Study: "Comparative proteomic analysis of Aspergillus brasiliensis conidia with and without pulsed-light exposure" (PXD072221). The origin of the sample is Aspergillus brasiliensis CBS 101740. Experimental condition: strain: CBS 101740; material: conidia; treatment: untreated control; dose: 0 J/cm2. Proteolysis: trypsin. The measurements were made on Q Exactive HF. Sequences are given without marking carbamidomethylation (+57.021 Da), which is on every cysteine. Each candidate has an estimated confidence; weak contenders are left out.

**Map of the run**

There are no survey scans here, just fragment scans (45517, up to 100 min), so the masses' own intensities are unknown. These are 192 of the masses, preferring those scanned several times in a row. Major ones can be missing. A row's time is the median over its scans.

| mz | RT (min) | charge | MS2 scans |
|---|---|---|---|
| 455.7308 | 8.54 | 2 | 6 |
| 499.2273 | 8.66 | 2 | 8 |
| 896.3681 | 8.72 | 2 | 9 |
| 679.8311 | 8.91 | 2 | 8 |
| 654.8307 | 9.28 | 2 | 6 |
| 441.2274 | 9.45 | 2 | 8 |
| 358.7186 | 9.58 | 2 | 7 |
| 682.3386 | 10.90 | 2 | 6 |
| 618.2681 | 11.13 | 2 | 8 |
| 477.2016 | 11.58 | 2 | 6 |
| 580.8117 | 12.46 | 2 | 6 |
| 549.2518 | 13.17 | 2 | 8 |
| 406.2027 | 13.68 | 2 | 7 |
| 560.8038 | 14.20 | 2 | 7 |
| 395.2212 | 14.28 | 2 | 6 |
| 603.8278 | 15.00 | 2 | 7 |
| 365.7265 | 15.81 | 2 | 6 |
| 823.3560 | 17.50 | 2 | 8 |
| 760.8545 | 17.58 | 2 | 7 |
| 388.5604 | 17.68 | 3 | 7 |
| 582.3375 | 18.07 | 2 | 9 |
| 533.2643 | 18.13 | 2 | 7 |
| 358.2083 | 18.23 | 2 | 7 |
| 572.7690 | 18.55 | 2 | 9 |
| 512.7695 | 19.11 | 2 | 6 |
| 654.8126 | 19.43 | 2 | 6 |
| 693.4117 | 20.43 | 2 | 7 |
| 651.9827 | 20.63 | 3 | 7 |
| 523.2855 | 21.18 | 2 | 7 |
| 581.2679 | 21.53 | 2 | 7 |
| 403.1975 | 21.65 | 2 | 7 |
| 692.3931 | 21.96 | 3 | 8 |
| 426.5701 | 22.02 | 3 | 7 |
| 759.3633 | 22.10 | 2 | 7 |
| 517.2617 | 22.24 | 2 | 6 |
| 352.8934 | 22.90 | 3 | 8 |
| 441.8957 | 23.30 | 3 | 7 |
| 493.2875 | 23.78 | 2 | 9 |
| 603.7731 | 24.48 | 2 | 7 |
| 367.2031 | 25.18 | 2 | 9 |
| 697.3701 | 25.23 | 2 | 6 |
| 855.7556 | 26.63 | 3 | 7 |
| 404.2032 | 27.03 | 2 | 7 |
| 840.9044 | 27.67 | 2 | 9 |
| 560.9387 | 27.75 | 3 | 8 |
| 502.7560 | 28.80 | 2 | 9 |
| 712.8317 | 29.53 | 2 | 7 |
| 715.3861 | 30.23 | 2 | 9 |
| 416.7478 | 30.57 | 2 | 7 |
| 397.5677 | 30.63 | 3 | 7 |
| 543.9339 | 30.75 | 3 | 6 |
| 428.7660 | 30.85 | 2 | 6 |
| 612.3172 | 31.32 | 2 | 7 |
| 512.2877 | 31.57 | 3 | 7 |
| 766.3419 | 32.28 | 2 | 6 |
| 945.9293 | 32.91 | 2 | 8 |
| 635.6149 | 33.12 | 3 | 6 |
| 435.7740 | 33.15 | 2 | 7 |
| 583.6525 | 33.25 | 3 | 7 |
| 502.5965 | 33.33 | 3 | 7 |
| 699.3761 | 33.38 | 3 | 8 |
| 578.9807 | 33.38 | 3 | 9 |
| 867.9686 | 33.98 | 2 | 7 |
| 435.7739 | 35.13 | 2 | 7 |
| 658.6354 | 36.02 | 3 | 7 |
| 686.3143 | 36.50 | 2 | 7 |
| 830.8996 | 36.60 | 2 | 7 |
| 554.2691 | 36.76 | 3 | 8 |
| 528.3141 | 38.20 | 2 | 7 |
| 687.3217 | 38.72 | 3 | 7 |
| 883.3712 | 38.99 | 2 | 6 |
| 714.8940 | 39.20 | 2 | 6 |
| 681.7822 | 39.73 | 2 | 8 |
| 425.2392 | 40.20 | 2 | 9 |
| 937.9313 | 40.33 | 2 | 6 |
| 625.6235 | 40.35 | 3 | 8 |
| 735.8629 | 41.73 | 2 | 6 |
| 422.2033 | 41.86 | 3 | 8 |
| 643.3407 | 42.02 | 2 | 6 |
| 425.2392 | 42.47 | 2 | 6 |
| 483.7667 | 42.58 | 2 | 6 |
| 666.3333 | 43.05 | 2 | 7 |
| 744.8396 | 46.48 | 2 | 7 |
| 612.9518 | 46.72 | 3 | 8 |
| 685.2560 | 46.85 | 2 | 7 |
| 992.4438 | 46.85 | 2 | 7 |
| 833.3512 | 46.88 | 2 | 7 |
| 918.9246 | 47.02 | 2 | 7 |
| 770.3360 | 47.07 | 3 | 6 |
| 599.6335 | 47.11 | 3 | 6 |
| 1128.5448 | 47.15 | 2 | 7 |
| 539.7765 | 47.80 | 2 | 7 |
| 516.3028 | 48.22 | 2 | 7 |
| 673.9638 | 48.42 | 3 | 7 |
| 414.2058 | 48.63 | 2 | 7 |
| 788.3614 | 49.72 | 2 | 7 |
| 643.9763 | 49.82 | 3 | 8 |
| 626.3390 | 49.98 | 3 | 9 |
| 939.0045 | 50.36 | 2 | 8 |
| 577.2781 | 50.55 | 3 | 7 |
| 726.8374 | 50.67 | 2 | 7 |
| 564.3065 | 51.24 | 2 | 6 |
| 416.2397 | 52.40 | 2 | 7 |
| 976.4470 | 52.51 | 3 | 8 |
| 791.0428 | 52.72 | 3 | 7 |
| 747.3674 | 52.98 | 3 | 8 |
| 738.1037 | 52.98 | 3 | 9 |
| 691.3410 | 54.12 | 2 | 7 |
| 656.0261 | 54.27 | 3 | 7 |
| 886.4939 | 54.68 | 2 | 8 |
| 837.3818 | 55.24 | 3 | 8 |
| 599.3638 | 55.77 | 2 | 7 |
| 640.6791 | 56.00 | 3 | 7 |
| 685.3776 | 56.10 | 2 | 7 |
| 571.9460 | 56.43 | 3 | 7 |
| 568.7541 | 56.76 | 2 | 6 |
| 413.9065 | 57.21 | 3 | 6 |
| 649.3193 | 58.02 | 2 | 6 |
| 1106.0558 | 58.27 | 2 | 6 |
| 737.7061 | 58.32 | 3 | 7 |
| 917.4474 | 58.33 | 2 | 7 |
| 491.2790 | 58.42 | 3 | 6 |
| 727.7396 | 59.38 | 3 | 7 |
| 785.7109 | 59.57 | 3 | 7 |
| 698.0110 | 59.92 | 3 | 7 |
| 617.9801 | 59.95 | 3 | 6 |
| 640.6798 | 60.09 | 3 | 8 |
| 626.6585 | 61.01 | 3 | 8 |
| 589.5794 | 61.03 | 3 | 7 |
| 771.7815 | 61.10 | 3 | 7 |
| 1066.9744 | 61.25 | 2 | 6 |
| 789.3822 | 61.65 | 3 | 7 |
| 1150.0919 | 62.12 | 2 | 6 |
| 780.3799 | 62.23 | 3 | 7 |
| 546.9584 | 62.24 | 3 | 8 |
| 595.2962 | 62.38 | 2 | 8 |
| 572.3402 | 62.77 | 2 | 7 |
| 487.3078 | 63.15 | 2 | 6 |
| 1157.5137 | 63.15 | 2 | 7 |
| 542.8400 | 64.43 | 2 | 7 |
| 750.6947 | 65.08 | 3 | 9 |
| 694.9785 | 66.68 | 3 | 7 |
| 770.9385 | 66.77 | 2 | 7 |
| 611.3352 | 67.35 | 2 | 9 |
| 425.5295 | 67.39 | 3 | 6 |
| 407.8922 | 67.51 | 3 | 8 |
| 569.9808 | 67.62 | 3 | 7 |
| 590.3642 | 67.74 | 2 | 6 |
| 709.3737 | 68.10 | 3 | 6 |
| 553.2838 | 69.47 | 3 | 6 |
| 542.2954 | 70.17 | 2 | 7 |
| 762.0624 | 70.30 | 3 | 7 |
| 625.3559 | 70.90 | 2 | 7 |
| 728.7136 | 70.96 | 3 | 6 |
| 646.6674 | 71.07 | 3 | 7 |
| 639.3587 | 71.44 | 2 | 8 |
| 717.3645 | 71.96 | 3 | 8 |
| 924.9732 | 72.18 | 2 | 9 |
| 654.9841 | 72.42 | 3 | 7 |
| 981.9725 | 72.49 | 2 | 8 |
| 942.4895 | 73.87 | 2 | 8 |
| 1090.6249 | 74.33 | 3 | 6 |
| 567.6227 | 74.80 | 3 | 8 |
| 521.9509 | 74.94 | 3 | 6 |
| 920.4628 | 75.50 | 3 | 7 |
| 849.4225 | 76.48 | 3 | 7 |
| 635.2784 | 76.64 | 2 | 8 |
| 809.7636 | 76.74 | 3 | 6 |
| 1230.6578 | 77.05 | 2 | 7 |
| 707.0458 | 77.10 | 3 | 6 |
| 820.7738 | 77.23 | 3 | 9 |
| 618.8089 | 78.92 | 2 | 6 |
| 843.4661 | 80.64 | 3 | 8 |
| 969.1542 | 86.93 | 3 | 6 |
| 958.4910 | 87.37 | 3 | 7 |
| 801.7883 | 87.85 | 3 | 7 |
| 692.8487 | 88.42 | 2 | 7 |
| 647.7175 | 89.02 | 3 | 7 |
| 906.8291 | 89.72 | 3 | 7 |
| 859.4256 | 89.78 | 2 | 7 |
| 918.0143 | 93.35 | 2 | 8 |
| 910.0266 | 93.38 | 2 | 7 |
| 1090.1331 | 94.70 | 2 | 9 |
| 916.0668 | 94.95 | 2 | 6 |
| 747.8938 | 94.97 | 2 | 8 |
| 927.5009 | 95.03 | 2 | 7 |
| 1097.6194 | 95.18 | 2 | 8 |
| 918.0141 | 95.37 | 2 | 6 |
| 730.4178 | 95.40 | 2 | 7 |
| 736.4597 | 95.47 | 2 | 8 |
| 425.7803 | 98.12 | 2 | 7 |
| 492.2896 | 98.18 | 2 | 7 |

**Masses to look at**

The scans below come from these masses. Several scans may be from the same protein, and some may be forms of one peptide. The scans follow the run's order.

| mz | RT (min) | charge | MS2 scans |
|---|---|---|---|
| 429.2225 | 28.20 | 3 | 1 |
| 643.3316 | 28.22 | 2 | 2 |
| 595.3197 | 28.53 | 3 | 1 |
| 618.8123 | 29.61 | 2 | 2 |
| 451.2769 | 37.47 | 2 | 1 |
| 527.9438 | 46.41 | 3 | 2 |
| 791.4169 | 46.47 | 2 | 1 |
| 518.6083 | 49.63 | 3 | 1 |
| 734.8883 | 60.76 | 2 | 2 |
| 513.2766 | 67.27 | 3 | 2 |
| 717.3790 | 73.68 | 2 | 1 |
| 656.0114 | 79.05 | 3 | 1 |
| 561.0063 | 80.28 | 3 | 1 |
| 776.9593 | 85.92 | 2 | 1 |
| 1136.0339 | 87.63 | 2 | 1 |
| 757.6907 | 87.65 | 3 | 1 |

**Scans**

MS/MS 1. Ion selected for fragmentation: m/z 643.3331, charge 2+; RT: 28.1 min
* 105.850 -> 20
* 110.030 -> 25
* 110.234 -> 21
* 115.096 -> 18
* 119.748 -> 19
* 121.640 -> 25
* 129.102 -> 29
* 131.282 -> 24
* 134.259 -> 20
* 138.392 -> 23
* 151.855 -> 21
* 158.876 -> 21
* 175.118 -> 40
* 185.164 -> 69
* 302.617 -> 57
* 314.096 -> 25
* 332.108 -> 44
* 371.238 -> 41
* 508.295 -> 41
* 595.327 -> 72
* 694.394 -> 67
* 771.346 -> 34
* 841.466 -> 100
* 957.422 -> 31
Fragment ions: 175.118 y1 +R, 371.238 y3 +PV, 508.295 y4 +H, 595.327 y5 +S, 694.394 y6 +V, 841.466 y7 +F, 332.108 b3 +ESD, 314.096 b3-H2O
Shortlist:
1) ESDIFVSHPVR: high
Protein: Uncharacterized protein (ASPBRDRAFT_129606, A0A1L9UDM2)

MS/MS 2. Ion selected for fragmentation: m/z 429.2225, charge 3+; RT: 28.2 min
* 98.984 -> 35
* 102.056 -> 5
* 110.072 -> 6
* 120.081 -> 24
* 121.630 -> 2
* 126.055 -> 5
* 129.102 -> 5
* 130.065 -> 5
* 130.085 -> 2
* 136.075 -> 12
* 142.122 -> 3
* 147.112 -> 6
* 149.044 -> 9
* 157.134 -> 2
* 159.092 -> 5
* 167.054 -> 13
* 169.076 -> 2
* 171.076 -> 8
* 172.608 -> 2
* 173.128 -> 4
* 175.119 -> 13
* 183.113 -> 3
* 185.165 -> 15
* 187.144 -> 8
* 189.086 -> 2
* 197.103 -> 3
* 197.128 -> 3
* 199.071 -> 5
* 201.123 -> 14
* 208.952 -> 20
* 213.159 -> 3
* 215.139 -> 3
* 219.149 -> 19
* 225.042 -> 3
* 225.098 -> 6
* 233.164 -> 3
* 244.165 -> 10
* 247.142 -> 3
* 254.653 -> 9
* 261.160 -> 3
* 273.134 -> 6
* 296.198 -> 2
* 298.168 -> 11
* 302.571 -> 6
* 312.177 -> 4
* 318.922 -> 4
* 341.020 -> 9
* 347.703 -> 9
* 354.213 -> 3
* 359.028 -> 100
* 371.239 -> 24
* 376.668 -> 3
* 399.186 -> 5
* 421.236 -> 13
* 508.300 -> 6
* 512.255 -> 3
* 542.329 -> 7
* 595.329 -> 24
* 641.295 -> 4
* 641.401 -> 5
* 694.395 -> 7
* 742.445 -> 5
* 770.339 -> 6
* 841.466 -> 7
Same neutral mass as scan 1, in a different charge state and at about the same time. Shared peaks include scan 1's y1, y3, y4, y5, y6 and y7.
Fragment ions: 175.119 y1 +R, 371.239 y3 +PV, 508.300 y4 +H, 254.653 y4²⁺, 595.329 y5 +S, 298.168 y5²⁺, 694.395 y6 +V, 347.703 y6²⁺, 841.466 y7 +F, 421.236 y7²⁺, 354.213 y3-NH3, 199.071 b2-H2O, 102.056 a1, 189.086 a2, 110.072 immonium H, 120.081 immonium F
Shortlist:
1) ESDIFVSHPVR: high
Protein: Uncharacterized protein (ASPBRDRAFT_129606, A0A1L9UDM2)

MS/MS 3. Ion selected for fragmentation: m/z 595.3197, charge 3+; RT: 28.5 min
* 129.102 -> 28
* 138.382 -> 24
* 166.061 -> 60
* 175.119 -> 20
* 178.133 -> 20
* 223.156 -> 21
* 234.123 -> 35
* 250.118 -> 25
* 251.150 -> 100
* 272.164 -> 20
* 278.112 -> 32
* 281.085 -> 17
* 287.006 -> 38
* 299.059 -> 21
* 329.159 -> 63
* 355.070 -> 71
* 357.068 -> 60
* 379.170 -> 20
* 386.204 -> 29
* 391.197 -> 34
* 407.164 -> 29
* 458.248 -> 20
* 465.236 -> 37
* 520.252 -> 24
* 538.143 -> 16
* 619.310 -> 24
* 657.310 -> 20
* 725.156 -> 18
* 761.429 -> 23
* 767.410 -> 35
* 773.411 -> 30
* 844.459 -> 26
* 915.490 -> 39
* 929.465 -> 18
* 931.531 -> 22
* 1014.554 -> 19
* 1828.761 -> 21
Fragment ions: 773.411 y8, 844.459 y9 +A, 915.490 y10 +A, 458.248 y10²⁺, 1014.554 y11 +V, 767.410 y16²⁺, 251.150 b2 +IH, 520.252 b5 +PDG, 657.310 b6 +H, 329.159 b6²⁺, 129.102 y1-H2O, 223.156 a2, 407.164 int. HPDG
Shortlist:
1) IHPDGHLVAAGGVDGQIK: fairly high
Protein: Pre-mRNA-processing factor 19 (ASPBRDRAFT_24909, A0A1L9UZY6)

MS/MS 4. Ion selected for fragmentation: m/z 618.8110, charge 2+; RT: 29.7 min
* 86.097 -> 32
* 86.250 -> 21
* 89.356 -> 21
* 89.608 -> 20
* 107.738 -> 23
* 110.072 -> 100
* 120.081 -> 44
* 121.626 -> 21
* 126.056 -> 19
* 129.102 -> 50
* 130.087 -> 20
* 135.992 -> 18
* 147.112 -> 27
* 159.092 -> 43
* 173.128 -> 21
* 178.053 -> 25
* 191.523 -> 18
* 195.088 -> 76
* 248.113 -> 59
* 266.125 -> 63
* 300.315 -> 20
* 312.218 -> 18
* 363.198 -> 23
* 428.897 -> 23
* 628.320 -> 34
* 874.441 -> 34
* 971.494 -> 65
Fragment ions: 147.112 y1 +K, 874.441 y7, 971.494 y8 +P, 195.088 b2 +HG, 266.125 b3 +A, 628.320 b7, 129.102 y1-H2O, 130.087 y1-NH3, 248.113 b3-H2O, 110.072 immonium H, 120.081 immonium F, 159.092 immonium W
Shortlist:
1) HGAPPPAWFEK: high
Protein: Uncharacterized protein (ASPBRDRAFT_129606, A0A1L9UDM2)

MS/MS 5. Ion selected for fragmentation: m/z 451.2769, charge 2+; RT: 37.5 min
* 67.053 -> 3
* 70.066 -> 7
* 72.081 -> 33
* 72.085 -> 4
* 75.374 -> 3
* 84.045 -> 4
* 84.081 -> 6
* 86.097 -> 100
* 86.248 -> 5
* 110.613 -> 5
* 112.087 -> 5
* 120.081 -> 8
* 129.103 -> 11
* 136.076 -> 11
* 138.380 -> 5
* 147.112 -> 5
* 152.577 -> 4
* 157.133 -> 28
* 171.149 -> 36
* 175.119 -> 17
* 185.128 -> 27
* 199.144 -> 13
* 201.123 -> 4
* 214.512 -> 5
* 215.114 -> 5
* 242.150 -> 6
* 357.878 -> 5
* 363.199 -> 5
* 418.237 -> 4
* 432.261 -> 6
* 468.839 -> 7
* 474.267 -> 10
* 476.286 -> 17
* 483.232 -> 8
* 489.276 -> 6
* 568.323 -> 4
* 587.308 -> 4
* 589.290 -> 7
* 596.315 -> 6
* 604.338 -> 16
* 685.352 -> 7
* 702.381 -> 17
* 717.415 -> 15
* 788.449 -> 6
Fragment ions: 175.119 y1 +R, 363.199 y3 +ST, 476.286 y4 +L, 604.338 y5 +Q, 717.415 y6 +L, 788.449 y7 +A, 185.128 b2 +IA, 587.308 y5-NH3, 157.133 a2, 201.123 int. LS, 242.150 int. LQ, 84.045 immonium Q-NH3, 86.097 immonium L/I, 112.087 immonium R-NH3
Shortlist:
1) IALQLSTR: high
Protein: Uncharacterized protein (ASPBRDRAFT_129606, A0A1L9UDM2)

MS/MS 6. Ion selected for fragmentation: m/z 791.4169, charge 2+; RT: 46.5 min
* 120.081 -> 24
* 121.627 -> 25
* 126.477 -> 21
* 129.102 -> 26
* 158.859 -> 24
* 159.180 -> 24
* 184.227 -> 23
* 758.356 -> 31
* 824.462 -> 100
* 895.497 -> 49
Fragment ions: 824.462 y8, 895.497 y9 +A, 758.356 b7, 120.081 immonium F
Shortlist:
1) FFGPTHAPVPEIGGR: low
Protein: Uncharacterized protein (ASPBRDRAFT_129606, A0A1L9UDM2), if the peptide is right

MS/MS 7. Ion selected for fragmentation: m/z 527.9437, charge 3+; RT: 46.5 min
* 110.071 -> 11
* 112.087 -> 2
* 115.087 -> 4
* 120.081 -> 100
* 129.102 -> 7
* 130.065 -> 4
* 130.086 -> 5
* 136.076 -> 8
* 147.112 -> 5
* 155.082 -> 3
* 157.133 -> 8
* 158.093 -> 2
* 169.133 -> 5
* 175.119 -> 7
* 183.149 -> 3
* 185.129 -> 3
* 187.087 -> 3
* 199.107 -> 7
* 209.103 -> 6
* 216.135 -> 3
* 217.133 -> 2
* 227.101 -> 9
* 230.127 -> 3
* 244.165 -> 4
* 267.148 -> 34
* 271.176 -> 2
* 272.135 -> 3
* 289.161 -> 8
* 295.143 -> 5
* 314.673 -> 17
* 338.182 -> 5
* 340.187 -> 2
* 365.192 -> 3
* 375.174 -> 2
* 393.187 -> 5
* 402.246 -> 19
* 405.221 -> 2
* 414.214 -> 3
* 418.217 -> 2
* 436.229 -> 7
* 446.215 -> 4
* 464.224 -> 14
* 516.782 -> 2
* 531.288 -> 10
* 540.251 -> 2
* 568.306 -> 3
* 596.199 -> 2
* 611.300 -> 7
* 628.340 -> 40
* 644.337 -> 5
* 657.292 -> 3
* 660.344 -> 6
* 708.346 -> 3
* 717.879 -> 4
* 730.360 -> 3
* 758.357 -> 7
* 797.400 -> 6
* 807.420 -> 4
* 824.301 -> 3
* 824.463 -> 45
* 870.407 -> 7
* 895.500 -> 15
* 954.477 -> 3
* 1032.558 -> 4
Fragment ions: 175.119 y1 +R, 289.161 y3 +GG, 402.246 y4 +I, 531.288 y5 +E, 628.340 y6 +P, 314.673 y6²⁺, 824.463 y8 +PV, 895.500 y9 +A, 1032.558 y10 +H, 516.782 y10²⁺, 644.337 y13²⁺ +GPT, 717.879 y14²⁺ +F, 295.143 b2 +FF, 758.357 b7, 954.477 b9 +PV, 158.093 y1-NH3, 272.135 y3-NH3, 267.148 a2, 155.082 int. GP, 199.107 int. PT, 209.103 int. HA, 227.101 int. PE, 340.187 int. PEI, 393.187 int. GPTH, 405.221 int. HAPV, 110.071 immonium H, 112.087 immonium R-NH3, 120.081 immonium F
Shortlist:
1) FFGPTHAPVPEIGGR: high
Protein: Uncharacterized protein (ASPBRDRAFT_129606, A0A1L9UDM2)

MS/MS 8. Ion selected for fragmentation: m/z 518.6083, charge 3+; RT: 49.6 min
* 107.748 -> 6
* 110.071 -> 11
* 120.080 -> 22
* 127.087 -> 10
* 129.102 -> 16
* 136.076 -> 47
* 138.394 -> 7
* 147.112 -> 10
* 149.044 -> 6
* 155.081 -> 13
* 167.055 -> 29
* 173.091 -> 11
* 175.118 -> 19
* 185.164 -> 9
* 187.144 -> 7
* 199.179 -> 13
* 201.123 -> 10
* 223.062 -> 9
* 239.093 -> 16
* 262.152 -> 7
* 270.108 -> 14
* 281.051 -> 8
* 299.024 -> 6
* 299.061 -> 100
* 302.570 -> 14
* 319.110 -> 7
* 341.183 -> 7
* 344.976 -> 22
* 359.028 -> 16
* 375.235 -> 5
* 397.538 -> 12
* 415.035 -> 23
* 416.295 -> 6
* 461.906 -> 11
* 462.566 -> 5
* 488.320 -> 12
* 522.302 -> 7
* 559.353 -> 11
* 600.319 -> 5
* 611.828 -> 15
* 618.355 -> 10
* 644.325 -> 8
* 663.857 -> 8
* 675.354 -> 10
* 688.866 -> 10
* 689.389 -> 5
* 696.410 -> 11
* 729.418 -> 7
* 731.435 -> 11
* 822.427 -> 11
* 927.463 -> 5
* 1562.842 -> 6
Fragment ions: 175.118 y1 +R, 262.152 y2 +S, 375.235 y3 +L, 488.320 y4 +L, 559.353 y5 +A, 696.410 y6 +H, 600.319 y10²⁺, 461.906 y12³⁺ +PS, 110.071 immonium H
Shortlist:
1) IGPSDQM[Oxidation]LHALLSR: fairly high
Protein: Uncharacterized protein (ASPBRDRAFT_129606, A0A1L9UDM2)

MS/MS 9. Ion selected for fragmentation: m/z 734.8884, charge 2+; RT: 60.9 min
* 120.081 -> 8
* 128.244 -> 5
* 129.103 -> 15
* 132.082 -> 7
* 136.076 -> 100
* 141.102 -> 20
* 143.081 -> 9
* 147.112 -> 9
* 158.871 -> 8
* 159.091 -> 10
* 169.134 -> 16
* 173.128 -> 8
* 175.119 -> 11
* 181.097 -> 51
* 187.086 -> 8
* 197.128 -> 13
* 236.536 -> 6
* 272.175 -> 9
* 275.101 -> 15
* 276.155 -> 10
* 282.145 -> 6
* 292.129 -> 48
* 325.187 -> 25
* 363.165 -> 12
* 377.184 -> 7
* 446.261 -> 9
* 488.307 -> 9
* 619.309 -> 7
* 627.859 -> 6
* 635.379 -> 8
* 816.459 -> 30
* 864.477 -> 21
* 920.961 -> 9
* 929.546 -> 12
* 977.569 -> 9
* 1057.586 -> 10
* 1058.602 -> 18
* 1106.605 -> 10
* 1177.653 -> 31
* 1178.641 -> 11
Fragment ions: 147.112 y1 +K, 276.155 y2 +E, 488.307 y4 +IV, 635.379 y5 +F, 864.477 y7 +TQ, 977.569 y8 +I, 1106.605 y9 +E, 1177.653 y10 +A, 292.129 b2 +YQ, 363.165 b3 +A, 129.103 y1-H2O, 275.101 b2-NH3, 377.184 int. TQF, 120.081 immonium F, 136.076 immonium Y
Shortlist:
1) YQAEITQFIVEK: high
Protein: Uncharacterized protein (ASPBRDRAFT_129606, A0A1L9UDM2)

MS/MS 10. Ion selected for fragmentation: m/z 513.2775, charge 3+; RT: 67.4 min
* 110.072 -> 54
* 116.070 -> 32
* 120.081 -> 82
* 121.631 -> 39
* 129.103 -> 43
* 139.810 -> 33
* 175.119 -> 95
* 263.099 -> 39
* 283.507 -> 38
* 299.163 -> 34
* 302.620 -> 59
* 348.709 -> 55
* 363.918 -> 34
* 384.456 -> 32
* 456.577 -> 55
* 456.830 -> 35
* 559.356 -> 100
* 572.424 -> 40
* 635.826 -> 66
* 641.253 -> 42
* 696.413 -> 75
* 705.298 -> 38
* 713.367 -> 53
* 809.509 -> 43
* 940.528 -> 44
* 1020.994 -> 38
Compared with scan 8, the neutral mass is about 15.99 Da lighter. The peaks in common include scan 8's y1, y5 and y6.
Fragment ions: 175.119 y1 +R, 559.356 y5, 696.413 y6 +H, 348.709 y6²⁺, 809.509 y7 +L, 940.528 y8 +M, 635.826 y11²⁺ +SDQ, 110.072 immonium H
Shortlist:
1) IGPSDQMLHALLSR: fairly high
Protein: Uncharacterized protein (ASPBRDRAFT_129606, A0A1L9UDM2)

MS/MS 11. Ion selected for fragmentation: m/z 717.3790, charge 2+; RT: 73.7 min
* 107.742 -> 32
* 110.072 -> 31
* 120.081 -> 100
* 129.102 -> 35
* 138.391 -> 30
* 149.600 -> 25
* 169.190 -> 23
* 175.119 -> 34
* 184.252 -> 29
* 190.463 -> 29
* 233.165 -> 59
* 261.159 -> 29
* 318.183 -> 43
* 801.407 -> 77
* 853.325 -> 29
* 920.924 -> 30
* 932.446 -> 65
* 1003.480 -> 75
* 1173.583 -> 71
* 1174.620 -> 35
Fragment ions: 175.119 y1 +R, 801.407 y7, 932.446 y8 +M, 1003.480 y9 +A, 1173.583 y11 +GL, 261.159 b2 +FI, 318.183 b3 +G, 233.165 a2, 120.081 immonium F
Shortlist:
1) FIGLAMPTDLAER: high
Protein: Uncharacterized protein (ASPBRDRAFT_129606, A0A1L9UDM2)

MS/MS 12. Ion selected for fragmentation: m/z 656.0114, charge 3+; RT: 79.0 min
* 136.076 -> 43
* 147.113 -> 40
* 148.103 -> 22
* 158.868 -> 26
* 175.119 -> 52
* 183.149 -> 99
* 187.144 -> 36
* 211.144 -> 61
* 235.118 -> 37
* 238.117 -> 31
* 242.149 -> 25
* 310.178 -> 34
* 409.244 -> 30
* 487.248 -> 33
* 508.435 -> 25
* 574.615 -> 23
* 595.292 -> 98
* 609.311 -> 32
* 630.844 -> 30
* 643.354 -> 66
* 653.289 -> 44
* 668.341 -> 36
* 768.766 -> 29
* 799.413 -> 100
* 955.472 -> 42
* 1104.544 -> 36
Fragment ions: 147.113 y1 +K, 310.178 y2 +Y, 409.244 y3 +V, 643.354 y5 +PH, 1104.544 y9, 609.311 y10²⁺ +L, 799.413 y13²⁺ +PPW, 238.117 b3-H2O, 136.076 immonium Y
Shortlist:
1) GTPLPPWLDQFAPHVYK: fairly high
Protein: Uncharacterized protein (ASPBRDRAFT_129606, A0A1L9UDM2)

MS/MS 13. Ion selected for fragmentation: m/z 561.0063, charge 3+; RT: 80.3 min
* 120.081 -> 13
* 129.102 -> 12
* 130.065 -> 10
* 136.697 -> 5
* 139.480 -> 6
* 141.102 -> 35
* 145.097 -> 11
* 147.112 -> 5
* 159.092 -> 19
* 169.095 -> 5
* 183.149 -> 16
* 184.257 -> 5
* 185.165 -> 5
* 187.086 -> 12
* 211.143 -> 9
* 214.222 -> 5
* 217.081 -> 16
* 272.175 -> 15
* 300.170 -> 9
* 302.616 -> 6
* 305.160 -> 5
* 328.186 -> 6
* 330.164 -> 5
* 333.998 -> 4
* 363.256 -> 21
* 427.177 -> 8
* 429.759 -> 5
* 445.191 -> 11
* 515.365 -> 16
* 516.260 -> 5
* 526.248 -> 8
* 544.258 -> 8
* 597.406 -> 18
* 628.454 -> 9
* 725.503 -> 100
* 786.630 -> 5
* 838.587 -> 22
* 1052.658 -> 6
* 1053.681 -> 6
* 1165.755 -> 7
Fragment ions: 147.112 y1 +K, 515.365 y4 +VLR, 628.454 y5 +I, 725.503 y6 +P, 363.256 y6²⁺, 838.587 y7 +I, 1165.755 y10 +LDV, 300.170 b2 +LW, 129.102 y1-H2O, 272.175 a2, 183.149 int. IP-CO, 211.143 int. IP, 217.081 int. SE, 328.186 int. LDV, 330.164 int. SEL, 445.191 int. SELD, 159.092 immonium W
Shortlist:
1) LWSELDVIPIVLRK: high
Protein: Uncharacterized protein (ASPBRDRAFT_129606, A0A1L9UDM2)

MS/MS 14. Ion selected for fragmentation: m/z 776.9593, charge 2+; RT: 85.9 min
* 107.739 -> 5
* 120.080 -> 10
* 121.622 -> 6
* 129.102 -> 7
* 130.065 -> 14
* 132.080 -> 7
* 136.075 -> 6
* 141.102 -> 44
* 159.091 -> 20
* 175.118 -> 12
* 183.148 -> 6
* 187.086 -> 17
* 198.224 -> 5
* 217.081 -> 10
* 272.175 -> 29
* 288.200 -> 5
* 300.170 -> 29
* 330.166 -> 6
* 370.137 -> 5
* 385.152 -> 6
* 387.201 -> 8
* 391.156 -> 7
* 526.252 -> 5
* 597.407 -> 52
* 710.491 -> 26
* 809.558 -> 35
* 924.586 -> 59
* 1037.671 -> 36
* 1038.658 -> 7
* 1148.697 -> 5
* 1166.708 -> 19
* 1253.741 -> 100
Relative to scan 13, the neutral mass is about 128.09 Da lighter. Recurring here: scan 13's b2. Moved by the same mass: scan 13's y6 to 597.407 (y5 here), y7 to 710.491 (y6 here), y10 to 1037.671 (y9 here).
Fragment ions: 175.118 y1 +R, 288.200 y2 +L, 597.407 y5 +PIV, 710.491 y6 +I, 809.558 y7 +V, 924.586 y8 +D, 1037.671 y9 +L, 1166.708 y10 +E, 1253.741 y11 +S, 300.170 b2 +LW, 387.201 b3 +S, 1148.697 y10-H2O, 272.175 a2, 217.081 int. SE, 330.166 int. SEL, 159.091 immonium W
Shortlist:
1) LWSELDVIPIVLR: high
Protein: Uncharacterized protein (ASPBRDRAFT_129606, A0A1L9UDM2)

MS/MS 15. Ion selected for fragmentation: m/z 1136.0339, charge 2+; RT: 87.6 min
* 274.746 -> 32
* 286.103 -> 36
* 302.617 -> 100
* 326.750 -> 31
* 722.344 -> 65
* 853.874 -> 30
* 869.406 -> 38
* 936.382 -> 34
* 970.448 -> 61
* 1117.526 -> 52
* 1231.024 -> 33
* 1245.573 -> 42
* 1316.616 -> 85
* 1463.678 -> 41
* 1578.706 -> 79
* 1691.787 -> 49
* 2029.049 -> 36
Fragment ions: 722.344 y7, 869.406 y8 +F, 970.448 y9 +T, 1117.526 y10 +F, 1245.573 y11 +Q, 1316.616 y12 +A, 1463.678 y13 +F, 1578.706 y14 +D, 1691.787 y15 +L, 286.103 b3-H2O
Shortlist:
1) DSTYLLDFAQFTFSTSSQGR: fairly high
Protein: Uncharacterized protein (ASPBRDRAFT_129606, A0A1L9UDM2)

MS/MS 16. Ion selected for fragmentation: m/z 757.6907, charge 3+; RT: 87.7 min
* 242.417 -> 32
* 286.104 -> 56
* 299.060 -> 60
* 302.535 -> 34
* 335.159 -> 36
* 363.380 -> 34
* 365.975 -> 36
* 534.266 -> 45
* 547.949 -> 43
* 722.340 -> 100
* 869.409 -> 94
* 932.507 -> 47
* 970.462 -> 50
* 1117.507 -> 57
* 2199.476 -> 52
The same neutral mass as scan 15, at another charge and at about the same time. Shared peaks include that scan's y7, y8, y9 and y10.
Fragment ions: 534.266 y5, 722.340 y7 +ST, 869.409 y8 +F, 970.462 y9 +T, 1117.507 y10 +F, 286.104 b3-H2O
Shortlist:
1) DSTYLLDFAQFTFSTSSQGR: fairly high
Protein: Uncharacterized protein (ASPBRDRAFT_129606, A0A1L9UDM2)

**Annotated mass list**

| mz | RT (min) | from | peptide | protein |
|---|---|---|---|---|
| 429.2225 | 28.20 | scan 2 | ESDIFVSHPVR | Uncharacterized protein (A0A1L9UDM2) |
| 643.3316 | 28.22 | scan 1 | ESDIFVSHPVR | Uncharacterized protein (A0A1L9UDM2) |
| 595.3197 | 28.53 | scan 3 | IHPDGHLVAAGGVDGQIK | Pre-mRNA-processing factor 19 (A0A1L9UZY6) |
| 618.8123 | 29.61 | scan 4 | HGAPPPAWFEK | Uncharacterized protein (A0A1L9UDM2) |
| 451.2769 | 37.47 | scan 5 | IALQLSTR | Uncharacterized protein (A0A1L9UDM2) |
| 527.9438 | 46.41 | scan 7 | FFGPTHAPVPEIGGR | Uncharacterized protein (A0A1L9UDM2) |
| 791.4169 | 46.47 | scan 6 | FFGPTHAPVPEIGGR (uncertain) | Uncharacterized protein (A0A1L9UDM2), if the peptide is right |
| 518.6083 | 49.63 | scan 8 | IGPSDQM[Oxidation]LHALLSR | Uncharacterized protein (A0A1L9UDM2) |
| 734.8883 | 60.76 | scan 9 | YQAEITQFIVEK | Uncharacterized protein (A0A1L9UDM2) |
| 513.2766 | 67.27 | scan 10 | IGPSDQMLHALLSR | Uncharacterized protein (A0A1L9UDM2) |
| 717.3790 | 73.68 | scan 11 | FIGLAMPTDLAER | Uncharacterized protein (A0A1L9UDM2) |
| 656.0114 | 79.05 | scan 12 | GTPLPPWLDQFAPHVYK | Uncharacterized protein (A0A1L9UDM2) |
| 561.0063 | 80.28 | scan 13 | LWSELDVIPIVLRK | Uncharacterized protein (A0A1L9UDM2) |
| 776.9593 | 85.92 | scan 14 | LWSELDVIPIVLR | Uncharacterized protein (A0A1L9UDM2) |
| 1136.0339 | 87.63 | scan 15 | DSTYLLDFAQFTFSTSSQGR | Uncharacterized protein (A0A1L9UDM2) |
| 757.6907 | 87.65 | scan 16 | DSTYLLDFAQFTFSTSSQGR | Uncharacterized protein (A0A1L9UDM2) |

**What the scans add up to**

- Scans 1, 2, 4, 5, 7, 8, 9, 10, 11, 12, 13, 14, 15 and 16: 11 peptides of Uncharacterized protein (ASPBRDRAFT_129606, A0A1L9UDM2). These scans cover residues 66-97, 109-121, 129-142, 175-189, 319-335, 340-350, 421-431, 539-552 and 555-562 of its 691 residues. Scan 6 may belong here too.